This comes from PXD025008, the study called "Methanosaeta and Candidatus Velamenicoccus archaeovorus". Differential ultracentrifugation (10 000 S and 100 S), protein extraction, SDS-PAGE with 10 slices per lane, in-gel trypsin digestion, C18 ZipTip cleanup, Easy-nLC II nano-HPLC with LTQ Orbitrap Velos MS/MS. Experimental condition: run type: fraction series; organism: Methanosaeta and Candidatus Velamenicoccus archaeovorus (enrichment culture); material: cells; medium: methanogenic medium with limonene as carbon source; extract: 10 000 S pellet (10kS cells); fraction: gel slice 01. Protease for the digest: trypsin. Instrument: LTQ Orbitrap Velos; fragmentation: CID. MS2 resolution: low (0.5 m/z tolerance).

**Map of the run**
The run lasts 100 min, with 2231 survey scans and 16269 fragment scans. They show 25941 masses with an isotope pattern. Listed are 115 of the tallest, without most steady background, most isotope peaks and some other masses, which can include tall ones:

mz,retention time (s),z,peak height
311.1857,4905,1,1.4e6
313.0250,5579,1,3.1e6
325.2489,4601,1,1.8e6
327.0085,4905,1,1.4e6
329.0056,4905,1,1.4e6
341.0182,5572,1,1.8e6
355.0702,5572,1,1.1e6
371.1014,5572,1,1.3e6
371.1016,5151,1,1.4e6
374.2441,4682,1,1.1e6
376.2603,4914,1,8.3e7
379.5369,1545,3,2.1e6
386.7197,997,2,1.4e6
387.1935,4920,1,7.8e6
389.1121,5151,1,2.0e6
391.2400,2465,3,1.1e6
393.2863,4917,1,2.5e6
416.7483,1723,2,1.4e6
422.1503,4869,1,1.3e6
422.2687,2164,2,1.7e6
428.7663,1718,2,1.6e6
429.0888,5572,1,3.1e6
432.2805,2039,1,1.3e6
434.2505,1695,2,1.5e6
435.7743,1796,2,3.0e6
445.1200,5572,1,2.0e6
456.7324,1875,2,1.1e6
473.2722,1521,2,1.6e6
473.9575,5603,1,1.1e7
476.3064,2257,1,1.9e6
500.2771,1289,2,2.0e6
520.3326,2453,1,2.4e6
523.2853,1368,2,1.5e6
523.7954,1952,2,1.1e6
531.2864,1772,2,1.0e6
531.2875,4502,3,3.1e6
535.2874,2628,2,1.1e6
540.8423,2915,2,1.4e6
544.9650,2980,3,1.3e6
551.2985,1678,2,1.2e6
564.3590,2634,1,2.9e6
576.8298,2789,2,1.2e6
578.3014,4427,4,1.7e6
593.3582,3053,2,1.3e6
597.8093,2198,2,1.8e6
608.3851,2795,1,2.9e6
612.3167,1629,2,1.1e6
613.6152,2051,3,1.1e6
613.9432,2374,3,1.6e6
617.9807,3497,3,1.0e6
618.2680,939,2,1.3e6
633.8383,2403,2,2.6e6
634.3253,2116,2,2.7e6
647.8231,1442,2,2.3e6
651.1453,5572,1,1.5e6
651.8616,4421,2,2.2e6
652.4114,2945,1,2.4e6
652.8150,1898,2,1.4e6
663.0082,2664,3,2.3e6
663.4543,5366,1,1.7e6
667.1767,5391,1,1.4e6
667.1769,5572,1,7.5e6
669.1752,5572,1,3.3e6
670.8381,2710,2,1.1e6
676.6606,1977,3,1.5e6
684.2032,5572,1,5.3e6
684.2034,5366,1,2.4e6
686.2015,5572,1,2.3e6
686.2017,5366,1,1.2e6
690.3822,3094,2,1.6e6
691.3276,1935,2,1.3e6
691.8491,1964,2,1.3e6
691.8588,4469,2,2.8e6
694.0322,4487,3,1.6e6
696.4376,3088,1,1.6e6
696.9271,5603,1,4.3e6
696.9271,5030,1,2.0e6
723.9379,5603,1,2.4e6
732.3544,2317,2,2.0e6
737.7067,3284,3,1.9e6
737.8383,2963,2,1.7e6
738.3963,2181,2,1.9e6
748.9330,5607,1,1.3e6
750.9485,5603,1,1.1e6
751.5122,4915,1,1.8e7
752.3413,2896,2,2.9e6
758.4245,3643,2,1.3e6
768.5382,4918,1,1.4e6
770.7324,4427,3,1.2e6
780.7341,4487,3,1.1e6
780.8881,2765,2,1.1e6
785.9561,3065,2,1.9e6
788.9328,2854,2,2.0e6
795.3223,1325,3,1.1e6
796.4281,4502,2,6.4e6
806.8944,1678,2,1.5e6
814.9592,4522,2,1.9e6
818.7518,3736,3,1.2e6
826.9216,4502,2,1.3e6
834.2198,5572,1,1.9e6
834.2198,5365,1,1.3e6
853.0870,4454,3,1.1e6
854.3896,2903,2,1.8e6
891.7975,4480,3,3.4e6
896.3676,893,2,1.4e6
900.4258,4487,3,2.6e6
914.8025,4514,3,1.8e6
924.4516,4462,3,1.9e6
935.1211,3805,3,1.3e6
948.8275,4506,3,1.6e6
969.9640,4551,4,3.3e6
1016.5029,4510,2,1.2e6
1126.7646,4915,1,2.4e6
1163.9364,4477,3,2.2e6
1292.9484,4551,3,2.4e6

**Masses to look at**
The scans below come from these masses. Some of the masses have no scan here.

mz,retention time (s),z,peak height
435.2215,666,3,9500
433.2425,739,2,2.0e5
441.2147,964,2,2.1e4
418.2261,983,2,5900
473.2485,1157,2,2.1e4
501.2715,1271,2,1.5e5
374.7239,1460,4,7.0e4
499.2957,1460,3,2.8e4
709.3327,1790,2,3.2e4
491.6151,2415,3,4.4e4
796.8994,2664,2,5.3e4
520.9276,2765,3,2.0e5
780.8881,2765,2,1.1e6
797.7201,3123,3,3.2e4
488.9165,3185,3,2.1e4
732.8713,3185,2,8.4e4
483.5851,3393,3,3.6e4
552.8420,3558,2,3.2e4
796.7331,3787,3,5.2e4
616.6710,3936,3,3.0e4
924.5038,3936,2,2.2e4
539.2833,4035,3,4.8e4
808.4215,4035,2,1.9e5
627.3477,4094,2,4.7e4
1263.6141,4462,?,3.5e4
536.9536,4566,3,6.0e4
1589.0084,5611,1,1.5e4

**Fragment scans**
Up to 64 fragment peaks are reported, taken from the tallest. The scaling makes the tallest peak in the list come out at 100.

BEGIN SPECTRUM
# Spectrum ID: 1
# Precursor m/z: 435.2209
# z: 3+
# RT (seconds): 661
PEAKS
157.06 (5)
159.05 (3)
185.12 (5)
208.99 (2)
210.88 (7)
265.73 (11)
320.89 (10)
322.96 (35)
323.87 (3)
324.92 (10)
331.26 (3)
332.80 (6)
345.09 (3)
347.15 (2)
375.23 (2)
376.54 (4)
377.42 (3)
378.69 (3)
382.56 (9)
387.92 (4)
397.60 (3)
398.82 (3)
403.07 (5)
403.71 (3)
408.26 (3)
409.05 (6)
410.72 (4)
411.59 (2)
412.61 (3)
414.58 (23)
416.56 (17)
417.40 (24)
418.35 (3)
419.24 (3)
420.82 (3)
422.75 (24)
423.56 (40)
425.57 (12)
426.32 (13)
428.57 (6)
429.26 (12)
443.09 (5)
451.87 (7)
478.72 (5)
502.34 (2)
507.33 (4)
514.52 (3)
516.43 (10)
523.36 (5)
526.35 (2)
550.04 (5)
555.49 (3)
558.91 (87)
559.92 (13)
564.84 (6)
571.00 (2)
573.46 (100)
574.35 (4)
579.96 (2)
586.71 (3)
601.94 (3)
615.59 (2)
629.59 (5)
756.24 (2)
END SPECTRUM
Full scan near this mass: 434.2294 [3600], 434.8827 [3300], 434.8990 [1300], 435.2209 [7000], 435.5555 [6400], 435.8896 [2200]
Suggested sequence: GTNEQEDAKLAK, probability 99%
Matched peaks: b2 = 159.05; y5 2+ or b5 2+ = 265.73; y6 2+ = 322.96; y3 = 331.26; y10 3+ = 382.56; y11 3+ = 416.56; b8 2+ = 423.56; precursor-H2O 3+ = 429.26; y9 2+ = 516.43; y10 2+ = 573.46

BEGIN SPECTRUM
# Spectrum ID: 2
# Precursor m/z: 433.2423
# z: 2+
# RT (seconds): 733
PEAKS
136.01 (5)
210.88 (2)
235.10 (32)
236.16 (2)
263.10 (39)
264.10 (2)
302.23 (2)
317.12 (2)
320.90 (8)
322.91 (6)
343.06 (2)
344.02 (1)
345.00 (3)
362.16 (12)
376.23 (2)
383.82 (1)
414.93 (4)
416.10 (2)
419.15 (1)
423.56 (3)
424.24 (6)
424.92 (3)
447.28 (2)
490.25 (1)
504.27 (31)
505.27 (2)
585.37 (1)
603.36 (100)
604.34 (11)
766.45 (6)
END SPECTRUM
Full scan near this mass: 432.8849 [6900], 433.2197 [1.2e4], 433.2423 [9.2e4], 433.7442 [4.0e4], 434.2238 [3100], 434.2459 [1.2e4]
Suggested sequence: unknown

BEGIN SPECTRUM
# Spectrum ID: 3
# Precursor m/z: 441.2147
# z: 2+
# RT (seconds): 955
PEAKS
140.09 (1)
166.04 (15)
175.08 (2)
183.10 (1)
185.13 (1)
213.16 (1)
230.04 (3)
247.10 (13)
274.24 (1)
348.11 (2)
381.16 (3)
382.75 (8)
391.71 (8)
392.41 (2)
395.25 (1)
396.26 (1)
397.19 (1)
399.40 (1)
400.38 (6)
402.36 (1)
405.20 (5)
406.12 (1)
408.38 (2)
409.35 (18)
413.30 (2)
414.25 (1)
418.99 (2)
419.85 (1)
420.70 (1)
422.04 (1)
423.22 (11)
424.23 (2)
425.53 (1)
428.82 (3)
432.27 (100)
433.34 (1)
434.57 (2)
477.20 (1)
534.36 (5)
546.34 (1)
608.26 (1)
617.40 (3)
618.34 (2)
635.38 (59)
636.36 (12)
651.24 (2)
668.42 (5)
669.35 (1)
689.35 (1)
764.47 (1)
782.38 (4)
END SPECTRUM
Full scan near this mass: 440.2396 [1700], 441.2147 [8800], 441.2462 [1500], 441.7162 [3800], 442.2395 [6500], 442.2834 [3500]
Suggested sequence: VM(ox)TEMVR, probability 98%
Matched peaks: y1 = 175.08; b2-NH3 = 230.04; b2 = 247.10; b3 = 348.11; y6-H2O 2+ = 382.75; y6 2+ = 391.71; y3 = 405.20; y3 13C = 406.12; precursor-H2O 2+ = 432.27; y4 = 534.36; y5-H2O = 617.40; y5 = 635.38; y5 13C = 636.36; y6 = 782.38

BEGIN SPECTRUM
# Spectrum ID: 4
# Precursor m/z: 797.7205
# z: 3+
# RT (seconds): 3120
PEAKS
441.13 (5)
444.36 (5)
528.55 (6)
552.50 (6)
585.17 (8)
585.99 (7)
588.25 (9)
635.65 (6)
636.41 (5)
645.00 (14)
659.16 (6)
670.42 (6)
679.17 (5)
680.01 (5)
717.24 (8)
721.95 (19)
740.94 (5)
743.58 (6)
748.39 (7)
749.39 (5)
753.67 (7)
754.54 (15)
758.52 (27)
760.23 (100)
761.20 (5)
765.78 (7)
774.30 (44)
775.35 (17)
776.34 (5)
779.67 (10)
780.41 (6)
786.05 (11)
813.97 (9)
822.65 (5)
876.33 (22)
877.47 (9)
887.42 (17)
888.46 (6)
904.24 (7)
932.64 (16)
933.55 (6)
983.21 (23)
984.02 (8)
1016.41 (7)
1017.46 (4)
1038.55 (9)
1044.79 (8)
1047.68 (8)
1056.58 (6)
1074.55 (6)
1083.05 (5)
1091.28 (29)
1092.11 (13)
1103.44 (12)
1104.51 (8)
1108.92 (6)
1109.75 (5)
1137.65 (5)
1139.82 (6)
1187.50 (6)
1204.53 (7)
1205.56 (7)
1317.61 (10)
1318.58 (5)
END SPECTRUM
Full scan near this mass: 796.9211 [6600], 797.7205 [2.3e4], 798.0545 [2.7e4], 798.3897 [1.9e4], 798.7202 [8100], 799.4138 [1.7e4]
Suggested sequence: IPSETGYQPTLTSEIGEFHER, probability 99%
Matched peaks: y3 = 441.13; y4 = 588.25; b12 2+ = 645.00; y5 = 717.24; b7 = 748.39; y13 2+ = 758.52; y20 3+ = 760.23; y6 = 774.30; y6 13C = 775.35; b8 = 876.33; b8 13C = 877.47; y7 = 887.42; y7 13C = 888.46; y16 2+ = 932.64; y17 2+ = 983.21; y8 = 1016.41; y8 13C = 1017.46; y18-H2O 2+ = 1038.55; y18 2+ = 1047.68; b10 = 1074.55; y19 2+ = 1091.28; y9 = 1103.44; y9 13C = 1104.51; b20 2+ = 1108.92; y10 = 1204.53; y10 13C = 1205.56; y11 = 1317.61; y11 13C = 1318.58

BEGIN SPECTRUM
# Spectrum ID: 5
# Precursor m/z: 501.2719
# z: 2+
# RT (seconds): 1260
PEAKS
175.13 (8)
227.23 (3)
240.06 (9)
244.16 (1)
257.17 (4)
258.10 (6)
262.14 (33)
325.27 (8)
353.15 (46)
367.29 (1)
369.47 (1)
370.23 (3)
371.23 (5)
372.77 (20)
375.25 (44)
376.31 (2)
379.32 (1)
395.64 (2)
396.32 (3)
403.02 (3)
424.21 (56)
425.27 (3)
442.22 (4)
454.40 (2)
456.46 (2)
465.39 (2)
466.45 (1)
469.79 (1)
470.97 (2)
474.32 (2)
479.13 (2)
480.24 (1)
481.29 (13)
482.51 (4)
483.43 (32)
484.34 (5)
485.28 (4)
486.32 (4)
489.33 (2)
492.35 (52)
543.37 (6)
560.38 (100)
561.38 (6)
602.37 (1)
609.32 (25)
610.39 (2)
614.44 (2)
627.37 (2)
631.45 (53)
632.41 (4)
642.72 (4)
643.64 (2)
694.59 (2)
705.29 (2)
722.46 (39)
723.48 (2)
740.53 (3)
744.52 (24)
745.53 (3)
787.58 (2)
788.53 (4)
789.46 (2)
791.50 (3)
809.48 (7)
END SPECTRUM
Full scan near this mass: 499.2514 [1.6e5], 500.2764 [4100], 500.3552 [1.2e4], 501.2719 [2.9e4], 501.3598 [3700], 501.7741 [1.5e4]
Suggested sequence: EQLAGQISR, probability 99%
Matched peaks: y1 = 175.13; b2-H2O = 240.06; b2 = 258.10; y2 = 262.14; b3-H2O = 353.15; b3 = 371.23; y7 2+ = 372.77; y3 = 375.25; y3 13C = 376.31; b4-H2O = 424.21; b4 = 442.22; b5-H2O = 481.29; precursor-H2O 2+ = 492.35; y5-NH3 = 543.37; y5 = 560.38; y5 13C = 561.38; b6-H2O = 609.32; y6 = 631.45; y6 13C = 632.41; b7-H2O = 722.46; b7 = 740.53; y7 = 744.52; y7 13C = 745.53; b8-H2O = 809.48

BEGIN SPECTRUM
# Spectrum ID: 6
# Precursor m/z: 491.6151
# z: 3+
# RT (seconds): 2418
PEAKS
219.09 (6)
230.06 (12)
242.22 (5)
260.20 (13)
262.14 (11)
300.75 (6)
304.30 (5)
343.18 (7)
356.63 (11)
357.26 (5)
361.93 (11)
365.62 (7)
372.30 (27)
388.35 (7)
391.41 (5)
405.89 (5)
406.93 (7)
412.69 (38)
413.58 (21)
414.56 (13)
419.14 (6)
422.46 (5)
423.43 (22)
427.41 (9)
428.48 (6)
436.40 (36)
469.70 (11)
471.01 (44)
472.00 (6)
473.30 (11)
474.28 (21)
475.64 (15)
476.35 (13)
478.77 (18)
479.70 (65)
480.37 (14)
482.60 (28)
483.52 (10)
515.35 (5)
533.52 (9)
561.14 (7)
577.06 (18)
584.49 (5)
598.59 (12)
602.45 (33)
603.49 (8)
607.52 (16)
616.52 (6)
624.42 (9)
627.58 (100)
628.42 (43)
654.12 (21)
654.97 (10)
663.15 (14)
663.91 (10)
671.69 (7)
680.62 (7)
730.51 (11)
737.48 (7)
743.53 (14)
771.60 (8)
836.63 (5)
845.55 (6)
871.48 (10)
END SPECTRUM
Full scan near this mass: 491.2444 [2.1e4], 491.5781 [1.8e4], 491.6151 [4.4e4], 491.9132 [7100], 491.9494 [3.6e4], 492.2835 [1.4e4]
Suggested sequence: IKDASIDQLTQIK, probability 99%
Matched peaks: y2 = 260.20; b3 = 357.26; b7 2+ = 372.30; y3 = 388.35; y7 2+ = 423.43; b8-H2O 2+ = 427.41; b8 2+ = 436.40; y8-H2O 2+ = 471.01; y8 2+ = 479.70; b5 = 515.35; y5-H2O = 584.49; b11-H2O 2+ = 598.59; y5 = 602.45; y5 13C = 603.49; b11 2+ or y11-H2O 2+ = 607.52; y11 2+ = 616.52; y12 2+ = 680.62; y6 = 730.51; b7 = 743.53; y7 = 845.55; b8 = 871.48

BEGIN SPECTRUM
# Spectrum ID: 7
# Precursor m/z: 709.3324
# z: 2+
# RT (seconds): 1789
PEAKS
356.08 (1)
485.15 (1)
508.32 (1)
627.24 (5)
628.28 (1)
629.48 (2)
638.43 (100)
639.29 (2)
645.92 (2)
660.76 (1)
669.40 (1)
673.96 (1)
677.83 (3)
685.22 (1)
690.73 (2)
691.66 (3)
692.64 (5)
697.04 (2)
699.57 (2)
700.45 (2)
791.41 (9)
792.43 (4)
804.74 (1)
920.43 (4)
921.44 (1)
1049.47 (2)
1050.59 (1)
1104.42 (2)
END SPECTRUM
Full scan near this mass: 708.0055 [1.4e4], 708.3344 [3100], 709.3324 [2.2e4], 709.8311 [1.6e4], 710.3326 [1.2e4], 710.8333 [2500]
Suggested sequence: AAPEEEPADAYVR, probability 99%
Matched peaks: y4 = 508.32; b6 = 627.24; b6 13C = 628.28; y11-H2O 2+ = 629.48; y11 2+ = 638.43; precursor-H2O 2+ = 700.45; y7 = 791.41; y7 13C = 792.43; y8 = 920.43; y8 13C = 921.44; y9 = 1049.47; y9 13C = 1050.59

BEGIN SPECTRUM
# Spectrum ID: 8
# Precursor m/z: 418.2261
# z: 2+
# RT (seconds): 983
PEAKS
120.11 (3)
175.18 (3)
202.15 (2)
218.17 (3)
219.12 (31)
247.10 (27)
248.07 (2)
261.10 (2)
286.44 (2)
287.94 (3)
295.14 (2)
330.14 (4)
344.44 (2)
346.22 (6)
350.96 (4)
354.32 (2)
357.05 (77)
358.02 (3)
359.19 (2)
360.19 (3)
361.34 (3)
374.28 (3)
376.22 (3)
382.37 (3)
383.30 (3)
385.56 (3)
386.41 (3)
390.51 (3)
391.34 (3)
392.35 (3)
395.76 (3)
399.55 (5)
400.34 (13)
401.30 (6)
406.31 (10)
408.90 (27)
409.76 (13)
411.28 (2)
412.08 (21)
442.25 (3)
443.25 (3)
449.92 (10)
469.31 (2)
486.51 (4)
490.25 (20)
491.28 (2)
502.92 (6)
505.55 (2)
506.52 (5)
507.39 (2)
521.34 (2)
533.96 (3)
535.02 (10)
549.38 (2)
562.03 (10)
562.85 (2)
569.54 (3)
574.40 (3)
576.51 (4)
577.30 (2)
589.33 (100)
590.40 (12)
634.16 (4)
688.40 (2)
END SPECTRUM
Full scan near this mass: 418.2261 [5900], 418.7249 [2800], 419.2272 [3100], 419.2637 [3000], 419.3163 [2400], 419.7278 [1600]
Suggested sequence: FVVNNSR, probability 99%
Matched peaks: y1 = 175.18; a2 = 219.12; b2 = 247.10; b3 = 346.22; y3 = 376.22; b4-H2O = 442.25; b4-NH3 = 443.25; y4 = 490.25; y4 13C = 491.28; b5 = 574.40; y5 = 589.33; y5 13C = 590.40; y6 = 688.40

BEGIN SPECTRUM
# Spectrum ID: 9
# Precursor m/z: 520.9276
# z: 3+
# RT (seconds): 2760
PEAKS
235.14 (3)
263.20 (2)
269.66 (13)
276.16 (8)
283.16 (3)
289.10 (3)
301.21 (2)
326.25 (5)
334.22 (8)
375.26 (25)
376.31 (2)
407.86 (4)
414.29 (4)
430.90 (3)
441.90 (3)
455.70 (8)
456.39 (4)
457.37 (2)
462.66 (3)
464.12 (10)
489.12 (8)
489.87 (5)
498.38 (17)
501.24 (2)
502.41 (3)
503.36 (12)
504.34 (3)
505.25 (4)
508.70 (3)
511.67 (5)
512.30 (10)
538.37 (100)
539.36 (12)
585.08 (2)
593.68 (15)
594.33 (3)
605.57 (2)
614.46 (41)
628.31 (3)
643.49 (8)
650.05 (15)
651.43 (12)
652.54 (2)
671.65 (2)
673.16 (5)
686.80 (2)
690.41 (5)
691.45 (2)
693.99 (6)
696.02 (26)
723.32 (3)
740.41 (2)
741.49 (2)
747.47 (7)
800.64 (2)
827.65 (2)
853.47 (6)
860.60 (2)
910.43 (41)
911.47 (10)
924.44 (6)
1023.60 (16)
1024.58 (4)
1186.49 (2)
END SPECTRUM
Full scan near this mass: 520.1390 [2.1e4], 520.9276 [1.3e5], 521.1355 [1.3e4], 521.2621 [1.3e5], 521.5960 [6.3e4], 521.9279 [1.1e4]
Suggested sequence: AVYPGSGDYIYVTR, probability 99%
Matched peaks: y4 2+ = 269.66; y2 = 276.16; y5 2+ = 326.25; b3 = 334.22; y3 = 375.26; y3 13C = 376.31; y6 2+ = 407.86; b9 2+ = 455.70; b10-H2O 2+ = 503.36; b10 2+ = 512.30; y4 = 538.37; y4 13C = 539.36; b11 2+ = 593.68; y11 2+ = 614.46; b12 2+ = 643.49; y5 = 651.43; y5 13C = 652.54; b13 2+ = 693.99; y12 2+ = 696.02; b8 = 747.47; b9 = 910.43; b9 13C = 911.47; b10 = 1023.60; b10 13C = 1024.58; b11 = 1186.49

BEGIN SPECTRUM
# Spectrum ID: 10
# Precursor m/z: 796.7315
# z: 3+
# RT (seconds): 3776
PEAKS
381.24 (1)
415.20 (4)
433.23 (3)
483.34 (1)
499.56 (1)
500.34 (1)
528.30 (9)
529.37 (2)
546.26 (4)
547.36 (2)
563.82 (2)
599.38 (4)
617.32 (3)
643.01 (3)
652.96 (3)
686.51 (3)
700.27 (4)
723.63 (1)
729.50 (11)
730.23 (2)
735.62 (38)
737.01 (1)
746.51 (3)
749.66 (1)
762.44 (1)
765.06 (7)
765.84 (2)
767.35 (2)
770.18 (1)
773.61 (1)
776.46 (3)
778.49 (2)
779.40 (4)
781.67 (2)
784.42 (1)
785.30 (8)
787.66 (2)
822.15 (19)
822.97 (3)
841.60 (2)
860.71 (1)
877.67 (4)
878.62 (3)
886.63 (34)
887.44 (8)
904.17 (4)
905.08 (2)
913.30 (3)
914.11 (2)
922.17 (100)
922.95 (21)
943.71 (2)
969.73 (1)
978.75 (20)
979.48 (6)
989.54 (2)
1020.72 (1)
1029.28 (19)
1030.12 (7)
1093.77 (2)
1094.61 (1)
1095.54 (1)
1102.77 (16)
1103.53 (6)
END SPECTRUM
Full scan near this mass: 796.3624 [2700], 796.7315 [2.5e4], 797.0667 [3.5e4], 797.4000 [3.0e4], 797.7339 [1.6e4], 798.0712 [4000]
Suggested sequence: AIFTLAENEDSAEVYHIVNPR, probability 99%
Matched peaks: b4-H2O = 415.20; b4 = 433.23; b5-H2O = 528.30; b5-H2O 13C = 529.37; b5 = 546.26; b6 = 617.32; y11 2+ = 643.01; y12 2+ = 700.27; y6 or y19 3+ = 735.62; b7 = 746.51; y13 2+ = 765.06; y14 2+ = 822.15; y15 2+ = 886.63; y16 2+ = 922.17; y17 2+ = 978.75; y8-H2O = 979.48; y18 2+ = 1029.28; y19 2+ = 1102.77

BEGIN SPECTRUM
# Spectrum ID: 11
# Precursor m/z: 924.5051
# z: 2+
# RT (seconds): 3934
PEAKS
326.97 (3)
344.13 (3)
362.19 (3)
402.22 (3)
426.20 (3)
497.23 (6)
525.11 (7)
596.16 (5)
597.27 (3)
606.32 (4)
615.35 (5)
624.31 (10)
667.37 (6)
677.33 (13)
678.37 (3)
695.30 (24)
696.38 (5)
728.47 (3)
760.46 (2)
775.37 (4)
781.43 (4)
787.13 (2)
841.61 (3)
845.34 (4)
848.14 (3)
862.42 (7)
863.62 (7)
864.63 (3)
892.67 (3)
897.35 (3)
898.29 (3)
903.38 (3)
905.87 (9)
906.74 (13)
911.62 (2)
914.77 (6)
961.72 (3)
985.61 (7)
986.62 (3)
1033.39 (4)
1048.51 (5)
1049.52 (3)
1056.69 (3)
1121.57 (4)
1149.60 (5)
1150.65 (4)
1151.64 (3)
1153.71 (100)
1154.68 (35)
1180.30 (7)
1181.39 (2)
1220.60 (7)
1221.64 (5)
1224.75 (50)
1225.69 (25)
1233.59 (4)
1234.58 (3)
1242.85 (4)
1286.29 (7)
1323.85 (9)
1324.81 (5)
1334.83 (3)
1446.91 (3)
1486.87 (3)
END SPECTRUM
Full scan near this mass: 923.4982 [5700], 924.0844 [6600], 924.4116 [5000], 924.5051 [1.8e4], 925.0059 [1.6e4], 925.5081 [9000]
Suggested sequence: PTYYVAPAGSLINVLNR, probability 99%
Matched peaks: b3-H2O = 344.13; b3 = 362.19; y3 = 402.22; a4 = 497.23; b5-H2O = 606.32; y5 = 615.35; b5 = 624.31; a6 = 667.37; b6-H2O = 677.33; b6 = 695.30; b6 13C = 696.38; y6 = 728.47; y7 = 841.61; y8-NH3 = 911.62; y9 = 985.61; y9 13C = 986.62; y10 = 1056.69; y11 = 1153.71; y11 13C = 1154.68; y12 = 1224.75; y12 13C = 1225.69; b12 = 1233.59; b12 13C = 1234.58; y13 = 1323.85; y13 13C = 1324.81; b14 = 1446.91; y14 = 1486.87

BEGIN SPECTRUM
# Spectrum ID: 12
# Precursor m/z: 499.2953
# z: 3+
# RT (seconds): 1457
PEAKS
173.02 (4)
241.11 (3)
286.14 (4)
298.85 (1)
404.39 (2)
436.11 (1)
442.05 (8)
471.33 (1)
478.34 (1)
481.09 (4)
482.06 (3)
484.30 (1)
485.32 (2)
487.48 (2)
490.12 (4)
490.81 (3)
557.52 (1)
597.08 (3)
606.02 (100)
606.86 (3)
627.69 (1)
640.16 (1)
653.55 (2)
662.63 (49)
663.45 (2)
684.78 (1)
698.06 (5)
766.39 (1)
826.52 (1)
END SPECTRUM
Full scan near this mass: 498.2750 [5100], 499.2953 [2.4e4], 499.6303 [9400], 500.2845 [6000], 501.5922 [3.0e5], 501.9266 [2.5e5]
Suggested sequence: TAIPIEKEEPIKK, probability 99%
Matched peaks: b2 = 173.02; b3 = 286.14; y10 3+ = 404.39; y10 2+ = 606.02; y11 2+ = 662.63; y12 2+ = 698.06

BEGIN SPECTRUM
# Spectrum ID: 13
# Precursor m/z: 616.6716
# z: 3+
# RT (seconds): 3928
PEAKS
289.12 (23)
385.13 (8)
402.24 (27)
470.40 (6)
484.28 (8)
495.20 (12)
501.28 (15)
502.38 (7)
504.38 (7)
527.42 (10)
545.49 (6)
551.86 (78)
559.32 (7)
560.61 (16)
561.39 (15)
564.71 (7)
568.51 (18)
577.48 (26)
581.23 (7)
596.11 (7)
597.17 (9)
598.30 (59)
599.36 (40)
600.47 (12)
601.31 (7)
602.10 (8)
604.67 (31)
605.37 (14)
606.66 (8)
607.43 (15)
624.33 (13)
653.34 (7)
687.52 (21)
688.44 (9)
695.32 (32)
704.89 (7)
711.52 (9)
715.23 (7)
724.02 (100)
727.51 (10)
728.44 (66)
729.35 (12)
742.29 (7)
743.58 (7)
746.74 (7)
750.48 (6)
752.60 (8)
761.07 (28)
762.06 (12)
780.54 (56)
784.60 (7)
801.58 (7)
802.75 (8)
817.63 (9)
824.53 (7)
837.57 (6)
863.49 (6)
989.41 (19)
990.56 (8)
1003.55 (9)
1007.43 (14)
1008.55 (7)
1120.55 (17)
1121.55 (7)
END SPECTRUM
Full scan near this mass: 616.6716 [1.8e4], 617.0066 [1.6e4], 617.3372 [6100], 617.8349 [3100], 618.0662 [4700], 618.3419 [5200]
Same neutral mass as scan 11, in a different charge state and at about the same time. Shared peaks include scan 11's b5, b6, y3 and y6.
Suggested sequence: PTYYVAPAGSLINVLNR, probability 99%
Matched peaks: y2 = 289.12; y3 = 402.24; y4-NH3 or y9-H2O 2+ = 484.28; b10-H2O 2+ = 495.20; y4 = 501.28; b10 2+ = 504.38; b11-H2O 2+ = 551.86; y11-H2O 2+ = 568.51; y11 2+ = 577.48; y5-NH3 = 598.30; b5 = 624.33; y13-H2O 2+ = 653.34; b6 = 695.32; b14 2+ = 724.02; y6 = 728.44; y6 13C = 729.35; b15 2+ = 780.54; y7-NH3 = 824.53; b16 2+ = 837.57; b8 = 863.49; b10-H2O = 989.41; b10-H2O 13C = 990.56; b10 = 1007.43; b10 13C = 1008.55; b11 = 1120.55; b11 13C = 1121.55

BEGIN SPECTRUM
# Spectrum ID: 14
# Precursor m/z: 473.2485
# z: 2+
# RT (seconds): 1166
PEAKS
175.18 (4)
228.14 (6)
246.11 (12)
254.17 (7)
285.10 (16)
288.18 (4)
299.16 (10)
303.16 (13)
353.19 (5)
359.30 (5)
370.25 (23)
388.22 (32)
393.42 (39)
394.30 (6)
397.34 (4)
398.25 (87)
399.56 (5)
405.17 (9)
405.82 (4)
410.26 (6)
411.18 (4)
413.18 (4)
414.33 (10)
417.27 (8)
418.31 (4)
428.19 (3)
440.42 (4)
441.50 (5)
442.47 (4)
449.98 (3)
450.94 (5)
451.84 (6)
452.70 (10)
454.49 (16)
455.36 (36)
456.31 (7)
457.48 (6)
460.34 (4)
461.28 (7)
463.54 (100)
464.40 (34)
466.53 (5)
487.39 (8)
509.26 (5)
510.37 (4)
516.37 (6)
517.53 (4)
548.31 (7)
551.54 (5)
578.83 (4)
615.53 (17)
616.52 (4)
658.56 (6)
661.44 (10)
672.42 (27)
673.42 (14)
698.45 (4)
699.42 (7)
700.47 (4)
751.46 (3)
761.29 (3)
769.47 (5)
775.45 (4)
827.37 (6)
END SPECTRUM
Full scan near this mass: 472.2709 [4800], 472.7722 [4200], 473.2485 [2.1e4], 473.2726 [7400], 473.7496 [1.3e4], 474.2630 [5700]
Suggested sequence: no reliable match

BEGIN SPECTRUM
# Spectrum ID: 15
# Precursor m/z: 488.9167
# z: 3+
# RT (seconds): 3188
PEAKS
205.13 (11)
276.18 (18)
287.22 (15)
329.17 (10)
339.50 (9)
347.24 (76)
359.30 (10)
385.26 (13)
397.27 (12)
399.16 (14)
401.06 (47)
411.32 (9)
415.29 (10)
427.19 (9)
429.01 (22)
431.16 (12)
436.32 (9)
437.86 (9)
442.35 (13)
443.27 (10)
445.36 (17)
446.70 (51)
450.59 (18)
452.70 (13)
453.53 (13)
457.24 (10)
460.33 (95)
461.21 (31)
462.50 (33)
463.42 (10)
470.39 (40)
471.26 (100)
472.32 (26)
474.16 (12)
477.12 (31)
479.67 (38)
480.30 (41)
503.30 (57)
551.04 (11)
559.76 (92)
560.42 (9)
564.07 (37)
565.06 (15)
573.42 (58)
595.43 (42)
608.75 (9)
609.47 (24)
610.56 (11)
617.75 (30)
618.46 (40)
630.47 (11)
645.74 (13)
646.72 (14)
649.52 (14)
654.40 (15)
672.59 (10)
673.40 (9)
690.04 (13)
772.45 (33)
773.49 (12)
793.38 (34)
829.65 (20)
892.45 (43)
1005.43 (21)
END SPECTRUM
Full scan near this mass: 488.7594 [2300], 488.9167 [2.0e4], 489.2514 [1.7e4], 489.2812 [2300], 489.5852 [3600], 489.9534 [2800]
Suggested sequence: M(ox)TDSNLDVLLATR, probability 99%
Matched peaks: y2 = 276.18; y5 2+ = 287.22; y3 = 347.24; b7 2+ = 397.27; b8-H2O 2+ = 437.86; b8 2+ = 446.70; y4 = 460.33; y4 13C = 461.21; b9 2+ = 503.30; b10 2+ = 559.76; y5 = 573.42; b11 2+ = 595.43; y11 2+ = 608.75; y6 = 672.59; b7 = 793.38; b8 = 892.45; b9 = 1005.43

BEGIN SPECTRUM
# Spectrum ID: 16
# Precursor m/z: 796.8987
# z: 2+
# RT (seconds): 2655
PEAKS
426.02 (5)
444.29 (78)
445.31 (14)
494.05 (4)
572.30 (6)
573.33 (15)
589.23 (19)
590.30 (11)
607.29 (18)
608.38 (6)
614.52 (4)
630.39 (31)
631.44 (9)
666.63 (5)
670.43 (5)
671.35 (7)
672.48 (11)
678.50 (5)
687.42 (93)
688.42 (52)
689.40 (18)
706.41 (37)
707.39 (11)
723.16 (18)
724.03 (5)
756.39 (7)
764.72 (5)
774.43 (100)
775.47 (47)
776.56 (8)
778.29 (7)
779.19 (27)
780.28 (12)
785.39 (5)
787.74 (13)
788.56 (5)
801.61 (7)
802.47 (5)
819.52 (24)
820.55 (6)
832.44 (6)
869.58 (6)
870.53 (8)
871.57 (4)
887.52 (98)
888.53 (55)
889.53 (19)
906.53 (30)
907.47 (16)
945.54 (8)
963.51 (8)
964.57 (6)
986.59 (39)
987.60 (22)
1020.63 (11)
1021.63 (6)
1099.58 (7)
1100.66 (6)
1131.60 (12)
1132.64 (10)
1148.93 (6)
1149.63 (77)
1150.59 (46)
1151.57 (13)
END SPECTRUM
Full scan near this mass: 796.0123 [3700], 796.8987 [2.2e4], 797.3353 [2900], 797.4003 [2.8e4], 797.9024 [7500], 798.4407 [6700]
Suggested sequence: SYDQLVLSGGEPTAR, probability 99%
Matched peaks: y4 = 444.29; y4 13C = 445.31; y5 = 573.33; b5-H2O = 589.23; b5 = 607.29; b5 13C = 608.38; y12 2+ = 614.52; y6 = 630.39; y6 13C = 631.44; y7-NH3 = 670.43; a6 = 678.50; y7 = 687.42; y7 13C = 688.42; b6 = 706.41; b6 13C = 707.39; y8-H2O = 756.39; y8 = 774.43; y8 13C = 775.47; b7-H2O = 801.61; b7 = 819.52; b7 13C = 820.55; y9-H2O = 869.58; y9-NH3 = 870.53; y9-NH3 13C = 871.57; y9 = 887.52; y9 13C = 888.53; b8 = 906.53; b8 13C = 907.47; b9-H2O = 945.54; b9 = 963.51; b9 13C = 964.57; y10 = 986.59; y10 13C = 987.60; b10 = 1020.63; b10 13C = 1021.63; y11 = 1099.58; y11 13C = 1100.66; b11-H2O = 1131.60; b11-H2O 13C = 1132.64; b11 = 1149.63; b11 13C = 1150.59

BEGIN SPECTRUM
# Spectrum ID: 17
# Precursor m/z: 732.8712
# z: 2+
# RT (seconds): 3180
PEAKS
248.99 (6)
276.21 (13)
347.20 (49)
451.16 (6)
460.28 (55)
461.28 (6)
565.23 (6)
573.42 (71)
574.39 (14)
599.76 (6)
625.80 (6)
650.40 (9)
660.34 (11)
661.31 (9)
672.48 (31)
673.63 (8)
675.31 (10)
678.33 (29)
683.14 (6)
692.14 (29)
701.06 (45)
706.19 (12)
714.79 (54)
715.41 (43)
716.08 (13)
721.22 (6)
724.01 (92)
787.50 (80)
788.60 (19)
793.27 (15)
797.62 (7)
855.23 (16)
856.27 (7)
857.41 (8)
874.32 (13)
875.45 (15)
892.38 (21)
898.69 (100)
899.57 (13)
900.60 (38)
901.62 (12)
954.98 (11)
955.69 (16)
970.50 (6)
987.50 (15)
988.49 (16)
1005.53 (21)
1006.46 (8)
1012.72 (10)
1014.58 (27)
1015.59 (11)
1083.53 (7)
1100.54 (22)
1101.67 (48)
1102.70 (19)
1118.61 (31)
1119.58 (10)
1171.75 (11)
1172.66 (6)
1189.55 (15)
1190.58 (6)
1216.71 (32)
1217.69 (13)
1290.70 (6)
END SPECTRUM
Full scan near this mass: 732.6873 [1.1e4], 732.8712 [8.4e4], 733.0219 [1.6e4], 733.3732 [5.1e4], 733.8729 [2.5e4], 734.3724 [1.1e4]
The same neutral mass as scan 15, in a different charge state and at about the same time. The peaks in common include scan 15's b7, b8, b9, y2, y3, y4, y5 and y6.
Suggested sequence: M(ox)TDSNLDVLLATR, probability 99%
Matched peaks: b2 = 248.99; y2 = 276.21; y3 = 347.20; b4 = 451.16; y4 = 460.28; y4 13C = 461.28; b5 = 565.23; y5 = 573.42; y5 13C = 574.39; y12-H2O 2+ or a6 = 650.40; b6-H2O = 660.34; y6 = 672.48; y6 13C = 673.63; b6 = 678.33; precursor-H2O 2+ = 724.01; y7 = 787.50; y7 13C = 788.60; b7 = 793.27; b8-H2O = 874.32; b8-NH3 = 875.45; b8 = 892.38; y8 = 900.60; y8 13C = 901.62; b9-H2O = 987.50; b9-NH3 = 988.49; b9 = 1005.53; b9 13C = 1006.46; y9 = 1014.58; y9 13C = 1015.59; y10-H2O = 1083.53; b10-H2O = 1100.54; y10 = 1101.67; y10 13C = 1102.70; b10 = 1118.61; b10 13C = 1119.58; b11 = 1189.55; b11 13C = 1190.58; y11 = 1216.71; y11 13C = 1217.69; b12 = 1290.70

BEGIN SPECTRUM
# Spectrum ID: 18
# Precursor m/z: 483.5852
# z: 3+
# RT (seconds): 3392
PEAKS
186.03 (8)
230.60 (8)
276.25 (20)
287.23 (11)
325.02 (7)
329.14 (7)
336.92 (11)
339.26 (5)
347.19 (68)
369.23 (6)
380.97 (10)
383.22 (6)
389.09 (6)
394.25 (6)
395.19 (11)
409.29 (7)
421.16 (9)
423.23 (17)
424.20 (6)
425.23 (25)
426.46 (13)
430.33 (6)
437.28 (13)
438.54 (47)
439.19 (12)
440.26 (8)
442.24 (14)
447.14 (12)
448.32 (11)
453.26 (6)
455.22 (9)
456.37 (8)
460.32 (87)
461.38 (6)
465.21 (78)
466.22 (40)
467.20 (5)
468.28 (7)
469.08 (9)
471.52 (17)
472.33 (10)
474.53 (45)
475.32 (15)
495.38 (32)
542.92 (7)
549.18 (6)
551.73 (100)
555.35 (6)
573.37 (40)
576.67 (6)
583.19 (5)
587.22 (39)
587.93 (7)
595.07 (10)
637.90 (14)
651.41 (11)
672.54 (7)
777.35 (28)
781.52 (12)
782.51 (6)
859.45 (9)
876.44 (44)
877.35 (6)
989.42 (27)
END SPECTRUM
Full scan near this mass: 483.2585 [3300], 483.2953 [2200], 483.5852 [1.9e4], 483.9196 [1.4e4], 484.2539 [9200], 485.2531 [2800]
Relative to scan 17, this peptide measures about 15.99 Da lighter. The peaks in common include scan 17's y2, y3, y4, y5 and y6. Shifted by that mass: that scan's b5 to 549.18, b7 to 777.35, b8 to 876.44, b9 to 989.42.
Suggested sequence: MTDSNLDVLLATR, probability 99%
Matched peaks: y2 = 276.25; y5 2+ = 287.23; y3-H2O = 329.14; y6 2+ = 336.92; y3 = 347.19; b7 2+ = 389.09; y7 2+ = 394.25; b8 2+ = 438.54; y4 = 460.32; y4 13C = 461.38; b9 2+ = 495.38; b5 = 549.18; b10 2+ or y10 2+ = 551.73; y5-H2O = 555.35; y5 = 573.37; b11 2+ = 587.22; b12 2+ = 637.90; y6 = 672.54; b7 = 777.35; b8 = 876.44; b8 13C = 877.35; b9 = 989.42

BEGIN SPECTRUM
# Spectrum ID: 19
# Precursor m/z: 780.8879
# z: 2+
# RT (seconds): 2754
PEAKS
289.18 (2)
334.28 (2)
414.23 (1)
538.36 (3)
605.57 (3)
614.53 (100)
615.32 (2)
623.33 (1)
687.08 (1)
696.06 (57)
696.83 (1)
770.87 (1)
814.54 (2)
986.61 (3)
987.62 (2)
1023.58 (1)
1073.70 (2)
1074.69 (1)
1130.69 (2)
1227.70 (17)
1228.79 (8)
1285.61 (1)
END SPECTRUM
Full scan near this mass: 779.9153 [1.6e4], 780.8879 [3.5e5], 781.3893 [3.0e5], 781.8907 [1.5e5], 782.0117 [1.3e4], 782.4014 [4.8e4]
Same neutral mass as scan 9, in a different charge state and at about the same time. The peaks in common include scan 9's b3, b10, y4, y11 2+ and y12 2+.
Suggested sequence: AVYPGSGDYIYVTR, probability 99%
Matched peaks: b3 = 334.28; y4 = 538.36; y11-H2O 2+ = 605.57; y11 2+ = 614.53; y12 2+ = 696.06; y6 = 814.54; y8 = 986.61; y8 13C = 987.62; b10 = 1023.58; y11 = 1227.70; y11 13C = 1228.79

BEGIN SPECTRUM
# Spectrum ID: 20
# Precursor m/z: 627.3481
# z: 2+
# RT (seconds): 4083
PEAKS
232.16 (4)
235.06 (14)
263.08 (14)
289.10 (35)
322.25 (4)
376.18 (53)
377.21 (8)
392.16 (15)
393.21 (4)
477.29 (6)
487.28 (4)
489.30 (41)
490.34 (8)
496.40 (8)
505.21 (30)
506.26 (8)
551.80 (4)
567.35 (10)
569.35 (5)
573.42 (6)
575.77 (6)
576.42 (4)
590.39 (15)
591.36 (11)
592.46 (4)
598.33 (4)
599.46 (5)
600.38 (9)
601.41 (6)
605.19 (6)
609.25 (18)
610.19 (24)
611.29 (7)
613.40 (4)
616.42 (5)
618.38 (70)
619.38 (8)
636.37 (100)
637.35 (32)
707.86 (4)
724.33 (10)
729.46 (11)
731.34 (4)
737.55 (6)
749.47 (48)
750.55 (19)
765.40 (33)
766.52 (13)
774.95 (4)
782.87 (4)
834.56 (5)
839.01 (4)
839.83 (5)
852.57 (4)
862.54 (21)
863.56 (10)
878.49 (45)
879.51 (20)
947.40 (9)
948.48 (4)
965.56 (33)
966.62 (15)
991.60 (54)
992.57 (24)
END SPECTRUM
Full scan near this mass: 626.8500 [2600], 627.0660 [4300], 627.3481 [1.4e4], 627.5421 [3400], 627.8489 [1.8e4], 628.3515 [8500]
Suggested sequence: YVELLFLSGGR, probability 99%
Matched peaks: y2 = 232.16; a2 = 235.06; b2 = 263.08; y3 = 289.10; y4 = 376.18; y4 13C = 377.21; b3 = 392.16; b3 13C = 393.21; a4 = 477.29; b4-H2O = 487.28; y5 = 489.30; y5 13C = 490.34; y9 2+ = 496.40; b4 = 505.21; b4 13C = 506.26; a5 = 590.39; b5-H2O = 600.38; y6 = 636.37; y6 13C = 637.35; y7-H2O = 731.34; y7 = 749.47; y7 13C = 750.55; b6 = 765.40; b6 13C = 766.52; y8 = 862.54; y8 13C = 863.56; b7 = 878.49; b7 13C = 879.51; b8 = 965.56; b8 13C = 966.62; y9 = 991.60; y9 13C = 992.57

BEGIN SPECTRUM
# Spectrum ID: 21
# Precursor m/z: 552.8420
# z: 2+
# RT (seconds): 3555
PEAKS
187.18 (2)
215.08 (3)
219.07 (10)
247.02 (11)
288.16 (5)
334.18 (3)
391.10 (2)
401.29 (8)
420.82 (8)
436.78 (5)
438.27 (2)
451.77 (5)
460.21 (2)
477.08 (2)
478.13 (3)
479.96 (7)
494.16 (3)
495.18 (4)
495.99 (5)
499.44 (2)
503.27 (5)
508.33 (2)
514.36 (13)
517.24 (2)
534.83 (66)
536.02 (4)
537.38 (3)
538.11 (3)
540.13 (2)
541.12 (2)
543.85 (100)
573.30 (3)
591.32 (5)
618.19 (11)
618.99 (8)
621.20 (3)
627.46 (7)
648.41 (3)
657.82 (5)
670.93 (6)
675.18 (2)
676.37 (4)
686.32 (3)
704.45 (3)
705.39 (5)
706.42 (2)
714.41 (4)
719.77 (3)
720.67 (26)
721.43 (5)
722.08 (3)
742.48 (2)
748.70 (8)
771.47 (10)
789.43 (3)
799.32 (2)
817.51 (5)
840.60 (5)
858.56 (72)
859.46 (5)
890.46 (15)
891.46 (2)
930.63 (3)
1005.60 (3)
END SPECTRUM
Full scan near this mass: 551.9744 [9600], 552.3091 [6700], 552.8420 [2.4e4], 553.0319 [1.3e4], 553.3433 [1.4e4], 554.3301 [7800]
Suggested sequence: VFSGSILLLR, probability 99%
Matched peaks: a2 = 219.07; b2 = 247.02; y2 = 288.16; b3 = 334.18; b4 = 391.10; y3 = 401.29; y8-H2O 2+ = 420.82; b5-H2O = 460.21; b5 = 478.13; y9 2+ = 503.27; y4 = 514.36; precursor-H2O 2+ = 543.85; b6-H2O = 573.30; b6 = 591.32; y5 = 627.46; a7 = 676.37; b7-H2O = 686.32; b7 = 704.45; y6 = 714.41; y7 = 771.47; a8 = 789.43; b8 = 817.51; y8-H2O = 840.60; y8 = 858.56; y8 13C = 859.46; b9 = 930.63; y9 = 1005.60

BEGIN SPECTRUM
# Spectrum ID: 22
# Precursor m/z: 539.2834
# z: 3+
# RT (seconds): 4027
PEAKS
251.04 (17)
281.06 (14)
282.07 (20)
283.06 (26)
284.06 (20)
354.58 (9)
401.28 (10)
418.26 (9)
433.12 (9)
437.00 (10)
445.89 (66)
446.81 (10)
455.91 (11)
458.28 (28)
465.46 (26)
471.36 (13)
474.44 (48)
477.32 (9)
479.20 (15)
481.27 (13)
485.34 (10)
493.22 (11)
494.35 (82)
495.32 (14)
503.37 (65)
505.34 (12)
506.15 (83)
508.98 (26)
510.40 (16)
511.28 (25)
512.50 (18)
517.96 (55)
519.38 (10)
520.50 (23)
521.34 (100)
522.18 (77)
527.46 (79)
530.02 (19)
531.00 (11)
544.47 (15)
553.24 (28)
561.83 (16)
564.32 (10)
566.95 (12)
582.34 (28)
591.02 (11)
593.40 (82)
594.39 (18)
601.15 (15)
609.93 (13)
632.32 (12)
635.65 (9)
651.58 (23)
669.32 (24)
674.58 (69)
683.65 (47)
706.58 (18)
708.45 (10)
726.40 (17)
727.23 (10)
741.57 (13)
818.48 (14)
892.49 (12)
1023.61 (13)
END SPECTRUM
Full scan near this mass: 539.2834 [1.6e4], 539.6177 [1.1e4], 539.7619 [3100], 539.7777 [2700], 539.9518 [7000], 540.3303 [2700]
Suggested sequence: YSFLASGPSLVFEAK, probability 99%
Matched peaks: b2 = 251.04; y8 2+ = 445.89; b9 2+ = 455.91; y9 2+ = 474.44; y4-NH3 = 477.32; y4 = 494.35; y4 13C = 495.32; b10-H2O 2+ = 503.37; b4 = 511.28; y10 2+ = 517.96; b11 2+ = 561.83; b5-H2O = 564.32; b5 = 582.34; y5 = 593.40; y5 13C = 594.39; y12 2+ = 609.93; b12 2+ = 635.65; b6 = 669.32; y13-H2O 2+ = 674.58; y13 2+ = 683.65; y6 = 706.58; b7 = 726.40; b7 13C = 727.23; b9-H2O = 892.49; b10 = 1023.61

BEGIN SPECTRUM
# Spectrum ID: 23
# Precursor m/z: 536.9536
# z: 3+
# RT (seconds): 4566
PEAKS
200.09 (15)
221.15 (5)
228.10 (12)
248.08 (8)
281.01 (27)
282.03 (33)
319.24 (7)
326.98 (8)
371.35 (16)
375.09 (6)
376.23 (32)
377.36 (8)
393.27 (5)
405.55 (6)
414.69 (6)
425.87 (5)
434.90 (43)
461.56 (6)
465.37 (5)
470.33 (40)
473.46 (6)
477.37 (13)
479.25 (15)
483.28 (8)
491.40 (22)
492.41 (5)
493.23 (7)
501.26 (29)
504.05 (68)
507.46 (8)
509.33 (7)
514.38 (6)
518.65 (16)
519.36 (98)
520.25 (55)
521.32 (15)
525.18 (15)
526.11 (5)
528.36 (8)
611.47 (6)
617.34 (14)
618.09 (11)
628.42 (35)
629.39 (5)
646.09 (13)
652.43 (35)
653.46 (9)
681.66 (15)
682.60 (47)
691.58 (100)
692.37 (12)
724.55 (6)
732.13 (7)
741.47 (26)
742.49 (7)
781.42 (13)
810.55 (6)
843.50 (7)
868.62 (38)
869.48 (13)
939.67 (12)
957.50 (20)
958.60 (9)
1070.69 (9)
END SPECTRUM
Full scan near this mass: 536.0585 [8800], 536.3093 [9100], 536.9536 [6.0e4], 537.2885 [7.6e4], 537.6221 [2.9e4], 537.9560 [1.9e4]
Suggested sequence: NIVSDVISELYGATK, probability 99%
Matched peaks: a2 = 200.09; b2 = 228.10; y2 = 248.08; y3 = 319.24; y6 2+ = 326.98; b7 2+ = 371.35; y4 = 376.23; y4 13C = 377.36; b8 2+ = 414.69; y8-H2O 2+ = 425.87; y8 2+ = 434.90; b9-H2O 2+ = 470.33; b9 2+ = 479.25; y9 2+ = 491.40; b11 2+ = 617.34; b6 = 628.42; b6 13C = 629.39; b12 2+ = 646.09; y6 = 652.43; y6 13C = 653.46; b13 2+ = 681.66; y13-H2O 2+ = 682.60; y13 2+ = 691.58; b14 2+ = 732.13; b7 = 741.47; b7 13C = 742.49; y7 = 781.42; b8-H2O = 810.55; y8 = 868.62; y8 13C = 869.48; b9 = 957.50; b9 13C = 958.60; b10 = 1070.69

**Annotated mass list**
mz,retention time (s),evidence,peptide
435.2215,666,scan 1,GTNEQEDAKLAK
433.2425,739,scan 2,unassigned
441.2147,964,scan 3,VM(ox)TEMVR
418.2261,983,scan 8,FVVNNSR
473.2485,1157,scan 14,unassigned
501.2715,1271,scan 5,EQLAGQISR
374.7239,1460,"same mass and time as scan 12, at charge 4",TAIPIEKEEPIKK
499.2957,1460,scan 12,TAIPIEKEEPIKK
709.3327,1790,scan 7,AAPEEEPADAYVR
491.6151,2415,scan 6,IKDASIDQLTQIK
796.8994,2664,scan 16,SYDQLVLSGGEPTAR
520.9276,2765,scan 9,AVYPGSGDYIYVTR
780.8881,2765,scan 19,AVYPGSGDYIYVTR
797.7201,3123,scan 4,IPSETGYQPTLTSEIGEFHER
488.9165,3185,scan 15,M(ox)TDSNLDVLLATR
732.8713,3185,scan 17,M(ox)TDSNLDVLLATR
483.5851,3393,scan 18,MTDSNLDVLLATR
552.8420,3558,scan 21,VFSGSILLLR
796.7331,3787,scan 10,AIFTLAENEDSAEVYHIVNPR
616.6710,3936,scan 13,PTYYVAPAGSLINVLNR
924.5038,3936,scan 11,PTYYVAPAGSLINVLNR
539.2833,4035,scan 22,YSFLASGPSLVFEAK
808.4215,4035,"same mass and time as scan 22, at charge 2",YSFLASGPSLVFEAK
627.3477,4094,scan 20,YVELLFLSGGR
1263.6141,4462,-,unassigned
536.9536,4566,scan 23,NIVSDVISELYGATK
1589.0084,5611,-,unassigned